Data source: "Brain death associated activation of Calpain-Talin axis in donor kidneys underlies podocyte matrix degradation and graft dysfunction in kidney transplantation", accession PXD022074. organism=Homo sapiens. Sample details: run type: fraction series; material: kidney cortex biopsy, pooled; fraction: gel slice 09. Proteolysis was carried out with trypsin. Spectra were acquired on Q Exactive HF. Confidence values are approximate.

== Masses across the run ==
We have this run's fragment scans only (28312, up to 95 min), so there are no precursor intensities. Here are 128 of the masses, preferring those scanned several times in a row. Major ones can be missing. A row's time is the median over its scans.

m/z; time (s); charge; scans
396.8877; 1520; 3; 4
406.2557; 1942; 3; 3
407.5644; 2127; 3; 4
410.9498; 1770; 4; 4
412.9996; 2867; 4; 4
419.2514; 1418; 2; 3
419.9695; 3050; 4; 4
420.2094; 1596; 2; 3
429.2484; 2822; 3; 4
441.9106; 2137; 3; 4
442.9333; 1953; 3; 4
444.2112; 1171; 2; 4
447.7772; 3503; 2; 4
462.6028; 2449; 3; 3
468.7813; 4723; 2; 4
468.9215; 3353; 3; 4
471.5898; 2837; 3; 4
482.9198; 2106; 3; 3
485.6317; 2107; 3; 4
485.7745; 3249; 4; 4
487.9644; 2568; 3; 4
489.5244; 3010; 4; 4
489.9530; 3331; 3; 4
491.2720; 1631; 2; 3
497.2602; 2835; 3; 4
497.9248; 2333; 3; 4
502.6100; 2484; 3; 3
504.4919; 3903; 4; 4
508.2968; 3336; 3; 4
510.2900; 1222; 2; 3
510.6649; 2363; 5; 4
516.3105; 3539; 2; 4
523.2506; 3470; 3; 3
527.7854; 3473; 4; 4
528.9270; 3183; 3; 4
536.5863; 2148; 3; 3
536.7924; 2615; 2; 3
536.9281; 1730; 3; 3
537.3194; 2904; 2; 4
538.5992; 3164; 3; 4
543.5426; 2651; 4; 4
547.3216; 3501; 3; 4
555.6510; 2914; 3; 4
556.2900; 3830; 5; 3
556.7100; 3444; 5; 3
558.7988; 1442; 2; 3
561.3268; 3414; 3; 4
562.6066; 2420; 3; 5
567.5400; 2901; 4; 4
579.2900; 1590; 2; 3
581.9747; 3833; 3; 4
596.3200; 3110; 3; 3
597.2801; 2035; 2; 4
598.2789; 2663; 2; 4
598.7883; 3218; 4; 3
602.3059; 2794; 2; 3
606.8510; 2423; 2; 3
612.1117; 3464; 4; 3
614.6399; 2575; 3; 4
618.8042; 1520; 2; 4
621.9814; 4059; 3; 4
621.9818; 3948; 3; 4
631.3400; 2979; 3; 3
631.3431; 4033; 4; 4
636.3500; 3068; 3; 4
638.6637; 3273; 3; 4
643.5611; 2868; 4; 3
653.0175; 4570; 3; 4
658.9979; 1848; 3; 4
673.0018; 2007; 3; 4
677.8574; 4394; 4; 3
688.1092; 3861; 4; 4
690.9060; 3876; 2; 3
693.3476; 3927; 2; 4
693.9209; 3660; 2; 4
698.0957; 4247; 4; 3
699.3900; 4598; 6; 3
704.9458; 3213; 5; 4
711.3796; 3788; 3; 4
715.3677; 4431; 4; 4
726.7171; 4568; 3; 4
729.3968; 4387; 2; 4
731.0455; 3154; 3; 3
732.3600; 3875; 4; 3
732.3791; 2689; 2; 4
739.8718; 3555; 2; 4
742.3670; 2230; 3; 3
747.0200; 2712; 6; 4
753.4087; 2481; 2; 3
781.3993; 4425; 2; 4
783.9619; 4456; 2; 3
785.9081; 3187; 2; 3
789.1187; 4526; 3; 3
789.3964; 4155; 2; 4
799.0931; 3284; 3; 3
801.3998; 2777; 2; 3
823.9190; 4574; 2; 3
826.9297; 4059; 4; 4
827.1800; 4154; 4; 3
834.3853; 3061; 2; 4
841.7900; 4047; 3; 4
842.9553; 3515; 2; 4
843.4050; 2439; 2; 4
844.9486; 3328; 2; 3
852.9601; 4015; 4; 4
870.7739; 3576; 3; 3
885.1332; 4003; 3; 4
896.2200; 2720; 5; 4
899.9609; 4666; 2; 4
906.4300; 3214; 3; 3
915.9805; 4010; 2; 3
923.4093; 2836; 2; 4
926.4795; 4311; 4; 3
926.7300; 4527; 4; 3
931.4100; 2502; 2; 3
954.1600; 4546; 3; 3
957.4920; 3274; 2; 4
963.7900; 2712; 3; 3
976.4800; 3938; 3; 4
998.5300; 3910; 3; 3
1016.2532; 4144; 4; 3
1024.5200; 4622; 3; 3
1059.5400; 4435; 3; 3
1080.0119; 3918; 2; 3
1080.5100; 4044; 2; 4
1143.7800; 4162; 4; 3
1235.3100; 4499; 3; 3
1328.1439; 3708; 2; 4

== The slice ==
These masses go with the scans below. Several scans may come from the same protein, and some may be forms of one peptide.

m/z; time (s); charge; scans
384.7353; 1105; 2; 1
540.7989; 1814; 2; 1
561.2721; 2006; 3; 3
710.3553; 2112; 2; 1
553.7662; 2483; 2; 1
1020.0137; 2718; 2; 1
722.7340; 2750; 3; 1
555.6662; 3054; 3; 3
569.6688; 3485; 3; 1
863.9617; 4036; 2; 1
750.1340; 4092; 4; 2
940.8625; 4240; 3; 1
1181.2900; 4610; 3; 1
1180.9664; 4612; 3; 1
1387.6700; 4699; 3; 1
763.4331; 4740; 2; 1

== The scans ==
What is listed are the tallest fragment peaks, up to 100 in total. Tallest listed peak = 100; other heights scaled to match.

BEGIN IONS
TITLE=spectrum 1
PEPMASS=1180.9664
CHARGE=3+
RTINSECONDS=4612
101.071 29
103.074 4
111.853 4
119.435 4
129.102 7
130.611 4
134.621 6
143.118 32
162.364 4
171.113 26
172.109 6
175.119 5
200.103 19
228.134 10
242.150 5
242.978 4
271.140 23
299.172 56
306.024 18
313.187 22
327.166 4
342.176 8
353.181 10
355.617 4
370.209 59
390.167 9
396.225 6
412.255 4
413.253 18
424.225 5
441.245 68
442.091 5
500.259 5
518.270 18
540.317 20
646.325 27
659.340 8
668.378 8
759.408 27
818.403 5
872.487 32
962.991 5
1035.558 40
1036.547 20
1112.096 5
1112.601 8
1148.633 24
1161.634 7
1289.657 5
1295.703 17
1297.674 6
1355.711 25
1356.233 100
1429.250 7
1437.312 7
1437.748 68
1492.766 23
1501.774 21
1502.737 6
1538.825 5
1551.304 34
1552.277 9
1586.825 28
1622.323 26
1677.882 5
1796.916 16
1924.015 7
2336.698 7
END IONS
Shortlist:
#1 AVQAAVQYPYEVGIKKEEELFLYLLQSGQAR (prob. 99%)
Peak labels:
ion	m/z
immonium Q	101.071
a2	143.118
b2	171.113
internal QA-CO	172.109
y1	175.119
internal QA	200.103
internal VQ	228.134
internal LQ	242.150
internal QAA	271.140
b3	299.172
b4-NH3	353.181
b4	370.209
internal PYE	390.167
a5	413.253
b5-NH3	424.225
b5	441.245
y5-H2O	500.259
y5	518.270
b6	540.317
y6	646.325
internal PYEVGI	659.340
b7	668.378
y7	759.408
y8	872.487
y9	1035.558
y10	1148.633
y11	1295.703
y23++	1355.711
y25-NH3++	1492.766
y16	1924.015

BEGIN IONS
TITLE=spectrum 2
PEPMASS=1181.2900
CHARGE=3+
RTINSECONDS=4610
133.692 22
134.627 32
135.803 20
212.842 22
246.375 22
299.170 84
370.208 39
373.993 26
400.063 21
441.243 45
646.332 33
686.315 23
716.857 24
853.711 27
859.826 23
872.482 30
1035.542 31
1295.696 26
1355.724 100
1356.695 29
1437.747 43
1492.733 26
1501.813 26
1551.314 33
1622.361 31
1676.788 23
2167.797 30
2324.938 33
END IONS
Shortlist:
#1 AVQAAVQ[Deamidated]YPYEVGIKKEEELFLYLLQSGQAR (prob. 40%)
Peak labels:
ion	m/z
b3	299.170
b4	370.208
b5	441.243
y6	646.332
y8	872.482
y9	1035.542
y11	1295.696
y23++	1355.724
y26++	1551.314
y28++	1622.361

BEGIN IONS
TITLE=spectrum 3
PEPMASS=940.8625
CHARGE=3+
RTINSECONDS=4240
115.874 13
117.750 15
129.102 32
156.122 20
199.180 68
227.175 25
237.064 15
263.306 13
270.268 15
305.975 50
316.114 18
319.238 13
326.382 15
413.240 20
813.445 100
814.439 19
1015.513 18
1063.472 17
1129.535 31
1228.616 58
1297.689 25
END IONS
Shortlist:
#1 ILADEALKLGILDKVVNSDPVEEAIR (prob. 60%)
Peak labels:
ion	m/z
a2	199.180
b2	227.175
internal ADE	316.114
b4	413.240
y7	813.445
y9	1015.513
y11	1228.616

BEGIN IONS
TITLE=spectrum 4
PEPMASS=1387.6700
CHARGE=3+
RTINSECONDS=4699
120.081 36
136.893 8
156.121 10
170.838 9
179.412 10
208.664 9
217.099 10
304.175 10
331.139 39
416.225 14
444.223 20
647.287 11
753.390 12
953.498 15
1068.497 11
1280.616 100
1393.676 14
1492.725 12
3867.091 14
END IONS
Shortlist:
#1 GGFSIFWADDGLDTGDLLLQKEC[Carbamidomethyl]EVLPDDTVSTLYNR at M+1 (prob. 60%)
Peak labels:
ion	m/z
immonium F	120.081
b4-H2O	331.139
b5-H2O	444.223
y6	753.390
y8	953.498
y11	1280.616
y12	1393.676

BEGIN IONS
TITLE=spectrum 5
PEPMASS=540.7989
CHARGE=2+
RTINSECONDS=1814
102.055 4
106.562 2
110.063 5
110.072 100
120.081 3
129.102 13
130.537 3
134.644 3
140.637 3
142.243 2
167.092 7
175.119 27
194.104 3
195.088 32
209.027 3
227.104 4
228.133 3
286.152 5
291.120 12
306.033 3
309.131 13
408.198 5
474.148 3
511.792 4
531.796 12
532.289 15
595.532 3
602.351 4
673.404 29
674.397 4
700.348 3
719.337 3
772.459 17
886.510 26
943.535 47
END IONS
Shortlist:
#1 HGNVASLVQR (prob. 99%)
Peak labels:
ion	m/z
immonium H	110.072
a2	167.092
y1	175.119
b2	195.088
internal VQ	228.133
y2-NH3	286.152
b3-H2O	291.120
b3	309.131
b4	408.198
precursor-H2O++	531.796
precursor-NH3++	532.289
y5	602.351
y6	673.404
y7	772.459
y8	886.510
y9	943.535

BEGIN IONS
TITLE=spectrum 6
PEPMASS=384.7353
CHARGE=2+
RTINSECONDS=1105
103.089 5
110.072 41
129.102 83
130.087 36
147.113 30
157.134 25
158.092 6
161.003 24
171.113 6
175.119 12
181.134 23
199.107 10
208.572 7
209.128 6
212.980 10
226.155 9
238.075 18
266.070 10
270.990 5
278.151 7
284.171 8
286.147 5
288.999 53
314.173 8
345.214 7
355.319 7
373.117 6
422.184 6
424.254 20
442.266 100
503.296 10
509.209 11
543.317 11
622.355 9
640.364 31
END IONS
Shortlist:
#1 KPTPPTK (prob. 99%)
Peak labels:
ion	m/z
y1-H2O	129.102
y1-NH3	130.087
y1	147.113
internal PT-CO	171.113
internal PT	199.107
b2-NH3	209.128
b2	226.155
y3	345.214
b4	424.254
y4	442.266
b5-H2O	503.296
y5	543.317
b6	622.355
y6	640.364

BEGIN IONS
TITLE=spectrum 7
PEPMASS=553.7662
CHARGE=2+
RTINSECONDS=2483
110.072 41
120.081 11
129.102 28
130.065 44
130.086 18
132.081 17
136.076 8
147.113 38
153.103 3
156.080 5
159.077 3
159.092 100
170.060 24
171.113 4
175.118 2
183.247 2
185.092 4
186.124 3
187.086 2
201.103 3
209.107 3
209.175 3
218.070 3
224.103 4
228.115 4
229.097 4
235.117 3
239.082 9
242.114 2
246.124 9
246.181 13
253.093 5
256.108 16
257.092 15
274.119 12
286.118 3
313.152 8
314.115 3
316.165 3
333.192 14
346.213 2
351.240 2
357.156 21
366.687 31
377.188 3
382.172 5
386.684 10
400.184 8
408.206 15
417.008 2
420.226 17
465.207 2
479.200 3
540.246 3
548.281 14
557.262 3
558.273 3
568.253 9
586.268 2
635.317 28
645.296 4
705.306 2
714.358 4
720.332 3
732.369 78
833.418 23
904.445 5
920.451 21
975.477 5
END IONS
Shortlist:
#1 WSTPSGASWK (prob. 99%)
Peak labels:
ion	m/z
y1-H2O	129.102
y1-NH3	130.086
y1	147.113
internal AS	159.077
immonium W	159.092
internal PS	185.092
internal PSG-H2O	224.103
internal PSG	242.114
a2	246.124
b2-H2O	256.108
b2	274.119
internal PSGA	313.152
y2-NH3	316.165
y2	333.192
b3-H2O	357.156
y7++	366.687
internal PSGAS	400.184
y8-H2O++	408.206
y3	420.226
y5	548.281
y6	635.317
y7-H2O	714.358
y7	732.369
y8	833.418
y9	920.451

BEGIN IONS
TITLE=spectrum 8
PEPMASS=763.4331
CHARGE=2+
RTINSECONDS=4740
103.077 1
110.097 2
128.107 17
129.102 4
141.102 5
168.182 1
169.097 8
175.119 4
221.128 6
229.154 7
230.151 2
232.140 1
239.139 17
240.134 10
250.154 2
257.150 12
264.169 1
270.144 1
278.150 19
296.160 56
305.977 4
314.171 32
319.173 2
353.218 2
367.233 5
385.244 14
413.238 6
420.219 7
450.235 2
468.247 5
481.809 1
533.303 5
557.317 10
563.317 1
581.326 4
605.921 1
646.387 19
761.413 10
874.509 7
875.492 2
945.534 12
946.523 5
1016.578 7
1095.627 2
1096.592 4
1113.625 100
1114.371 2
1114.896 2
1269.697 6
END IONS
Shortlist:
#1 [Acetyl]-LTGVPAALDLITSGR (prob. 85%)
Peak labels:
ion	m/z
a1	128.107
internal PA-CO	141.102
internal PA	169.097
y1	175.119
a2	229.154
y2	232.140
b2-H2O	239.139
internal PAA	240.134
b2	257.150
b3-H2O	296.160
b3	314.171
y3	319.173
internal PAAL	353.218
a4	385.244
b4	413.238
y4	420.219
internal PAALD	468.247
y5	533.303
y11++	557.317
b6-H2O	563.317
b6	581.326
y6	646.387
y7	761.413
y9	945.534
y10	1016.578
y11-NH3	1096.592
y11	1113.625

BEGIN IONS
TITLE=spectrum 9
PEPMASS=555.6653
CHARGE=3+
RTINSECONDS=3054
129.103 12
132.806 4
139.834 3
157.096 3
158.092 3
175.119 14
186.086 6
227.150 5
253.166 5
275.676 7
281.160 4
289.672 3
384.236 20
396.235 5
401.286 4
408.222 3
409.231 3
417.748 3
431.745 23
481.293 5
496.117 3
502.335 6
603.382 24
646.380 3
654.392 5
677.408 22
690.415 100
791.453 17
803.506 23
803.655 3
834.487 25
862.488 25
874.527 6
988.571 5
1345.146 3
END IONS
Shortlist:
#1 LRNPPVNAISTTLLR (prob. 99%)
Peak labels:
ion	m/z
y1-NH3	158.092
y1	175.119
internal NA	186.086
b2-NH3	253.166
b5-NH3++	281.160
b5++	289.672
b3	384.236
b7++	396.235
y3	401.286
internal NPPV	408.222
b8++	431.745
b4	481.293
y4	502.335
y5	603.382
b6	677.408
y6	690.415
b7	791.453
y7	803.506
b8	862.488
y8	874.527
y9	988.571

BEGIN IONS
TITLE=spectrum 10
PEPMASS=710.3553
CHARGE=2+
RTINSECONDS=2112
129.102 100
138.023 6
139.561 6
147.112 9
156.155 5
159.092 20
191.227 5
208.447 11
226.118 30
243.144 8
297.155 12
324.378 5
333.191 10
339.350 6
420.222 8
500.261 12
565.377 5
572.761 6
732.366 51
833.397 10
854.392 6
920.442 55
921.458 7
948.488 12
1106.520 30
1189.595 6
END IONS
Relative to scan 7, the neutral mass is about 313.18 Da heavier. Shared peaks include that scan's y1, y2, y3, y7 and y9.
Shortlist:
#1 ANKWSTPSGASWK (prob. 99%)
Peak labels:
ion	m/z
y1-H2O	129.102
y1	147.112
immonium W	159.092
internal NK	243.144
b3-NH3	297.155
y2	333.191
y3	420.222
b4	500.261
y7	732.366
y9	920.442
y10	1106.520

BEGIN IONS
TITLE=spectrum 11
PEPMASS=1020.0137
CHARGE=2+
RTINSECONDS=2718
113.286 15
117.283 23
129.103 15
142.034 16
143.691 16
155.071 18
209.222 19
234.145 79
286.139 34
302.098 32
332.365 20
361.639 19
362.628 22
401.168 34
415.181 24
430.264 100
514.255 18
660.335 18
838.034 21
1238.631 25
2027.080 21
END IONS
Shortlist:
#1 IN[Deamidated]GEVSSISSKFETEPVSK (prob. 85%)
Peak labels:
ion	m/z
y1-H2O	129.103
y2	234.145
b3	286.139
internal N[Deamidated]GE	302.098
internal N[Deamidated]GEV	401.168
b4	415.181
y4	430.264
b5	514.255
y11	1238.631

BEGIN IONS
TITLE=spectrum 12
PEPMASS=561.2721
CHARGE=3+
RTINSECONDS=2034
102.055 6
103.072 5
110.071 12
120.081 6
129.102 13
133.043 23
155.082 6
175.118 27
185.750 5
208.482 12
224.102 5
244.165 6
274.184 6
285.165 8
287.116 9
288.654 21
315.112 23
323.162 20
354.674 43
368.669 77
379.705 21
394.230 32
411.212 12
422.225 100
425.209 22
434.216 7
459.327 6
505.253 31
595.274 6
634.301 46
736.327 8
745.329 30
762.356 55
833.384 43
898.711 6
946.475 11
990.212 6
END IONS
Shortlist:
#1 RQHPGC[Carbamidomethyl]LAQEAC[Carbamidomethyl]VR (prob. 99%)
Peak labels:
ion	m/z
immonium E	102.055
immonium H	110.071
immonium C(cam)	133.043
internal PG	155.082
y1	175.118
y2	274.184
b2	285.165
b5++	288.654
internal PGC[Carbamidomethyl]	315.112
b6++	368.669
a3	394.230
b3	422.225
b7++	425.209
y3	434.216
y4	505.253
y5	634.301
b6	736.327
y6-NH3	745.329
y6	762.356
y7	833.384
y8	946.475

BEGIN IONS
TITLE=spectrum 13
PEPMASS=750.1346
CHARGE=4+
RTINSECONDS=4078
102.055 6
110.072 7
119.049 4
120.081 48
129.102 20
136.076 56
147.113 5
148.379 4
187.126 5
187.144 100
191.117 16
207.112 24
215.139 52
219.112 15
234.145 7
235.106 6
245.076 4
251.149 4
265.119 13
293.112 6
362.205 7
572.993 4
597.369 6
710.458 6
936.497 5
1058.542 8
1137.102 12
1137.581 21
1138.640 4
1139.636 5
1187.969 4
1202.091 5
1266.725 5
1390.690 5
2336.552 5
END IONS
Shortlist:
#1 TLFAYEGTNEDELTFKEGEIIHLISK (prob. 90%)
Peak labels:
ion	m/z
immonium E	102.055
immonium H	110.072
immonium F	120.081
y1-H2O	129.102
immonium Y	136.076
y1	147.113
a2	187.144
internal FA-CO	191.117
internal AY-CO	207.112
b2	215.139
internal FA	219.112
y2	234.145
internal AY	235.106
internal ED	245.076
internal IH	251.149
internal YE-CO	265.119
internal YE	293.112
b3	362.205
y5	597.369
y6	710.458
y16++	936.497
y20++	1137.102
y10	1138.640
y10 isotope	1139.636
y11	1266.725

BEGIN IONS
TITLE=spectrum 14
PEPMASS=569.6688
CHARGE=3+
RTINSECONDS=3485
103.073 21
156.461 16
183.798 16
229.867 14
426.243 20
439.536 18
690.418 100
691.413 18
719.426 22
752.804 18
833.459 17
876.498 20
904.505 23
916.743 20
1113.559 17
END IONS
Shortlist:
#1 [Acetyl]-LRNPPVNAISTTLLR (prob. 35%)
Peak labels:
ion	m/z
b3	426.243
y6	690.418
b6	719.426
b7	833.459
b8	904.505

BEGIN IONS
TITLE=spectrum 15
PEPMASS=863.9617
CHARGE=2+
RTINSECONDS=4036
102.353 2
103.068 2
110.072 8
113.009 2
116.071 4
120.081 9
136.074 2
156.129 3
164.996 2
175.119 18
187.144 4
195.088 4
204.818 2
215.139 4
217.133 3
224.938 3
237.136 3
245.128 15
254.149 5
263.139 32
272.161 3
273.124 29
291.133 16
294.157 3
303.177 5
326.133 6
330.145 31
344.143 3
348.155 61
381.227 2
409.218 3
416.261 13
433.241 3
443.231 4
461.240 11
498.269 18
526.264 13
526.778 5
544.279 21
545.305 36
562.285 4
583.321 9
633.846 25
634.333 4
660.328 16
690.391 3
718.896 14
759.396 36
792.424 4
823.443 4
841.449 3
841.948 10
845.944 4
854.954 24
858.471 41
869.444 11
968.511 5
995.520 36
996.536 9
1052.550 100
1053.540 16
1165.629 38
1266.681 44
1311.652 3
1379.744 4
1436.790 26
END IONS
Shortlist:
#1 [Acetyl]-TFGLTLGHVVDEIQR (prob. 80%)
Peak labels:
ion	m/z
immonium H	110.072
a1	116.071
immonium F	120.081
y1	175.119
internal LT-CO	187.144
internal GH	195.088
internal LT	215.139
internal HV	237.136
internal GLT-H2O	254.149
a2	263.139
internal GLT	272.161
b2-H2O	273.124
b2	291.133
internal GHV	294.157
y2	303.177
internal VDE-H2O	326.133
b3-H2O	330.145
internal VDE	344.143
b3	348.155
internal TLGH	409.218
y3	416.261
b4-H2O	443.231
b4	461.240
y8++	498.269
y9++	526.778
b5-H2O	544.279
y4	545.305
b5	562.285
y10++	583.321
y11++	633.846
y5	660.328
y12++	690.391
y13++	718.896
y6	759.396
y14++	792.424
y7-NH3	841.449
precursor-H2O++	854.954
y7	858.471
b8	869.444
b9	968.511
y8	995.520
y9	1052.550
y10	1165.629
y11	1266.681
b12	1311.652
y12	1379.744
y13	1436.790

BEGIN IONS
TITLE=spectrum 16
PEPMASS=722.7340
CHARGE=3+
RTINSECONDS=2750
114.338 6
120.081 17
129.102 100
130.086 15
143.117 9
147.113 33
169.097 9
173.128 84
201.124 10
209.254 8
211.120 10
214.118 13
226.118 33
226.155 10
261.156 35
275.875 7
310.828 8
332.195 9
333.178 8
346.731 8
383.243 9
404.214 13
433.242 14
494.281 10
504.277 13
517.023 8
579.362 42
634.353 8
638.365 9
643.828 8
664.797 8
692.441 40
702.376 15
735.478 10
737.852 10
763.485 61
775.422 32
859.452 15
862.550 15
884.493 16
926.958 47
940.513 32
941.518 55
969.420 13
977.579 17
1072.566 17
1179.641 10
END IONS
Shortlist:
#1 [Acetyl]-ARIPVIAVDSDKNQLATANK (prob. 65%)
Peak labels:
ion	m/z
y1-H2O	129.102
y1-NH3	130.086
y1	147.113
y2	261.156
y3	332.195
b6++	346.731
b3	383.243
y4	433.242
y9++	494.281
y5	504.277
b5	579.362
y12-H2O++	643.828
b6	692.441
b13-H2O++	702.376
b7	763.485
b14++	775.422
y8	859.452
b8	862.550
y18-NH3++	940.513
b9	977.579
b11	1179.641

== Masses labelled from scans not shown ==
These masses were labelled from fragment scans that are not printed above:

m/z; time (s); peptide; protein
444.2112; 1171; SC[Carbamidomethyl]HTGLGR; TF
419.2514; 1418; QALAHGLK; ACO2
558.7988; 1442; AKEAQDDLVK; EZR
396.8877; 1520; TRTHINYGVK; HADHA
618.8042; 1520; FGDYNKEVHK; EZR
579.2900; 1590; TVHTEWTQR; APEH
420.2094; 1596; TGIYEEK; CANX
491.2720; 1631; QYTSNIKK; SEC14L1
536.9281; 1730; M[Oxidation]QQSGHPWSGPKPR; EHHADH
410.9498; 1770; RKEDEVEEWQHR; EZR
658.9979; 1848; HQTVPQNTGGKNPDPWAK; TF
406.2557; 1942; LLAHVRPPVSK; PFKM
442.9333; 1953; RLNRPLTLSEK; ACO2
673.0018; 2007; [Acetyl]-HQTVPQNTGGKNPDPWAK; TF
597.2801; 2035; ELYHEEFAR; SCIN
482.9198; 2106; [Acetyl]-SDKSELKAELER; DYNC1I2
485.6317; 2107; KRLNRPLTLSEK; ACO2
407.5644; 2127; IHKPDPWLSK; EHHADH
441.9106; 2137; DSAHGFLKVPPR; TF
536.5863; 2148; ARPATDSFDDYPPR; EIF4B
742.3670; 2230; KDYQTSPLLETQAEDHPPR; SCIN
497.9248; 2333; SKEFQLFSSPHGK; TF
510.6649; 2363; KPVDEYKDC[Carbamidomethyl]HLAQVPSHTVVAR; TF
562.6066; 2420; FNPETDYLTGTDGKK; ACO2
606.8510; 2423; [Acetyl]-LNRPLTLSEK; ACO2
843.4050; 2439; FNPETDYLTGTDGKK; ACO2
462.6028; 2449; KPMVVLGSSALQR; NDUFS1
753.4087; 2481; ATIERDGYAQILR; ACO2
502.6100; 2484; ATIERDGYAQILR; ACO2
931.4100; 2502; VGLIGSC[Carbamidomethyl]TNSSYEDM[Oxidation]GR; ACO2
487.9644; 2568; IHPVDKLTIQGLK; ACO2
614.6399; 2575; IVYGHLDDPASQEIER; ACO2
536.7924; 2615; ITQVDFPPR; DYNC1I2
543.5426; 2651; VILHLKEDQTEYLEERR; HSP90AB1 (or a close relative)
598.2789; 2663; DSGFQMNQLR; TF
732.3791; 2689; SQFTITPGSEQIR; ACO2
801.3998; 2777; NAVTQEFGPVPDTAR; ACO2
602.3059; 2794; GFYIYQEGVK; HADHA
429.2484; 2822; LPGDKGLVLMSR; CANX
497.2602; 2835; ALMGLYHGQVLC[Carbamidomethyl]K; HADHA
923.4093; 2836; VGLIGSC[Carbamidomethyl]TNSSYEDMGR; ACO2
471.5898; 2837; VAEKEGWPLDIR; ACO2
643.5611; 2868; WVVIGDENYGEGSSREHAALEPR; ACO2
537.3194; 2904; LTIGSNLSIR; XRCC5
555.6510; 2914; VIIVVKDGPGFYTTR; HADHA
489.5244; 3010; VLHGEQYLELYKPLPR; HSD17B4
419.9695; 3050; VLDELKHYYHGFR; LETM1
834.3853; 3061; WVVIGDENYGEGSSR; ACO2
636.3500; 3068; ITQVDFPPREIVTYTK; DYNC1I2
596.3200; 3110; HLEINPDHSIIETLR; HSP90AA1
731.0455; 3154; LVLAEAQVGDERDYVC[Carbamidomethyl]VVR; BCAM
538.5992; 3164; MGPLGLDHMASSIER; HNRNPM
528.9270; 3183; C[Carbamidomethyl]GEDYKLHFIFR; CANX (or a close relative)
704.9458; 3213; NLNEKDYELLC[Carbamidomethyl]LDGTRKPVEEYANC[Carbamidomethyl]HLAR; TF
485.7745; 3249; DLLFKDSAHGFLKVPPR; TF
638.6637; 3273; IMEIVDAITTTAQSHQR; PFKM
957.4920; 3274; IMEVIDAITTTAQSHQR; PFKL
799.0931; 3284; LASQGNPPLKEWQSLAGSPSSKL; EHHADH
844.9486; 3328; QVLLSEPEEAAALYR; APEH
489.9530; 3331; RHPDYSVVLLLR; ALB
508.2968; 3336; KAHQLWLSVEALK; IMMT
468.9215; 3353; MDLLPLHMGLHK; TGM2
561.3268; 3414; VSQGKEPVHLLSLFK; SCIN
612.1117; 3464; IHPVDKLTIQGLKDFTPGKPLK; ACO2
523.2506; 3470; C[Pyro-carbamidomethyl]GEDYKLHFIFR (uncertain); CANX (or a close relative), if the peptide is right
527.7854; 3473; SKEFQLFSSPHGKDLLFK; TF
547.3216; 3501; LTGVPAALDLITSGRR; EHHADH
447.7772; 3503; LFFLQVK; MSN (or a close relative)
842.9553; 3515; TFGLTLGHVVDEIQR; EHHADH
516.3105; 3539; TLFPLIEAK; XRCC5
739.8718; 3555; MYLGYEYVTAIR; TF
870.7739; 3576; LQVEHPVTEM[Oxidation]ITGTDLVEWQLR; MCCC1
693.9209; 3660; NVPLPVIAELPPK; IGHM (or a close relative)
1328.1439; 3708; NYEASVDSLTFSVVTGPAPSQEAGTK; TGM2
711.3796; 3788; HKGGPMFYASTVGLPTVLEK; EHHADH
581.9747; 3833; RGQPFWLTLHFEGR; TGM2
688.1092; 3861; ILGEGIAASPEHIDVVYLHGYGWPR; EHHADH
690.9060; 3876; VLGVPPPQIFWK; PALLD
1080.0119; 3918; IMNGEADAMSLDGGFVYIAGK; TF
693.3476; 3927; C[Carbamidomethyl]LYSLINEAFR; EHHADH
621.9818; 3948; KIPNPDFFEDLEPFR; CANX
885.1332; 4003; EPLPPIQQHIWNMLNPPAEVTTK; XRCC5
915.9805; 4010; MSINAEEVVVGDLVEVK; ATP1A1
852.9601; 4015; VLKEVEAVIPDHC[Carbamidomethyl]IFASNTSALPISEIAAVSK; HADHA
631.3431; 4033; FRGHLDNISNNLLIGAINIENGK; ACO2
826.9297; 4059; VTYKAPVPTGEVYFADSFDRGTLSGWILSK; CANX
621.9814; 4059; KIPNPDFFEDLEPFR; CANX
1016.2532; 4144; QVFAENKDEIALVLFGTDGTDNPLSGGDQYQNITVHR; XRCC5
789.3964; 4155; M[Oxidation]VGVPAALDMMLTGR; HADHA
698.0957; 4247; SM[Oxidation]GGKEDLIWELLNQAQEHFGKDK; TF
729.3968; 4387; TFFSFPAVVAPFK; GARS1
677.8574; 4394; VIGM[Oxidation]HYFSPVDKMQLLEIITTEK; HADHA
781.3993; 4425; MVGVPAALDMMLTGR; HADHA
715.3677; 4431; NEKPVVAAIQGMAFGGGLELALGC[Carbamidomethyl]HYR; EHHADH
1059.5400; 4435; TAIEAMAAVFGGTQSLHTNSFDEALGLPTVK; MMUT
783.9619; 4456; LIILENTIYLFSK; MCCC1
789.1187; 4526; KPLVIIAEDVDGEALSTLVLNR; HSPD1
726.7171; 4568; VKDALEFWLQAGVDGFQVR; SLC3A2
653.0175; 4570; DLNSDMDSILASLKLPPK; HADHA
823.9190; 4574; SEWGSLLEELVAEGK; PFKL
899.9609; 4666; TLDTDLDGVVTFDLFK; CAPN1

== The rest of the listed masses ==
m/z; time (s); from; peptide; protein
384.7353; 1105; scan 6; KPTPPTK; CD2AP
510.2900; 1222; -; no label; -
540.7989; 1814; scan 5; HGNVASLVQR; CD2AP
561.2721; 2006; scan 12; RQHPGC[Carbamidomethyl]LAQEAC[Carbamidomethyl]VR; EHHADH
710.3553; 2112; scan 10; ANKWSTPSGASWK; EHHADH
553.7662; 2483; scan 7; WSTPSGASWK; EHHADH
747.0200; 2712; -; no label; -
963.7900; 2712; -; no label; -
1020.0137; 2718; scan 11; IN[Deamidated]GEVSSISSKFETEPVSK; CD2AP
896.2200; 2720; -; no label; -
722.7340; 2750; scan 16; [Acetyl]-ARIPVIAVDSDKNQLATANK (uncertain); EHHADH, if the peptide is right
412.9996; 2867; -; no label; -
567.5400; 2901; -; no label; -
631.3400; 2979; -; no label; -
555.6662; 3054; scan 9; LRNPPVNAISTTLLR; EHHADH
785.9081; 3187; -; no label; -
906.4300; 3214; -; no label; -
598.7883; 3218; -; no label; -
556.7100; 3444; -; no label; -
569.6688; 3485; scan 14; [Acetyl]-LRNPPVNAISTTLLR (only a guess); EHHADH, if the peptide is right
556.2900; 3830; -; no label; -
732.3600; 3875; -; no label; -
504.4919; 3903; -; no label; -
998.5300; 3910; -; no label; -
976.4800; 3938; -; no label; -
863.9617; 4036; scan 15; [Acetyl]-TFGLTLGHVVDEIQR (uncertain); EHHADH, if the peptide is right
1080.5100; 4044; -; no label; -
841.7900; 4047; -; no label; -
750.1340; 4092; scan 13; TLFAYEGTNEDELTFKEGEIIHLISK; CD2AP
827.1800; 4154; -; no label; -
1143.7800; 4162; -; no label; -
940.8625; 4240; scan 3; ILADEALKLGILDKVVNSDPVEEAIR (uncertain); EHHADH, if the peptide is right
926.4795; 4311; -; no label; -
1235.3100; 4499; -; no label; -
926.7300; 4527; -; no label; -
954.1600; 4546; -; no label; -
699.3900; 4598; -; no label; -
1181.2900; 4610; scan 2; AVQAAVQ[Deamidated]YPYEVGIKKEEELFLYLLQSGQAR (only a guess); EHHADH, if the peptide is right
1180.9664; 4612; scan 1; AVQAAVQYPYEVGIKKEEELFLYLLQSGQAR; EHHADH
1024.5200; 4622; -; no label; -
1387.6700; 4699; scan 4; GGFSIFWADDGLDTGDLLLQKEC[Carbamidomethyl]EVLPDDTVSTLYNR at M+1 (uncertain); ALDH1L1, if the peptide is right
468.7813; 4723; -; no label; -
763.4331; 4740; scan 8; [Acetyl]-LTGVPAALDLITSGR; EHHADH

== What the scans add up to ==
- Scans 1, 7, 8, 9, 10 and 12: 6 peptides of Peroxisomal bifunctional enzyme (EHHADH, Q08426). These scans cover residues 16-30, 142-156, 222-266 and 278-290 of its 723 residues. Scans 2, 3, 14, 15 and 16 may belong here too.
- Scans 5, 6, 11 and 13: 4 peptides of CD2-associated protein (CD2AP, Q9Y5K6). These scans cover residues 75-84, 276-301, 391-397 and 426-444 of its 639 residues.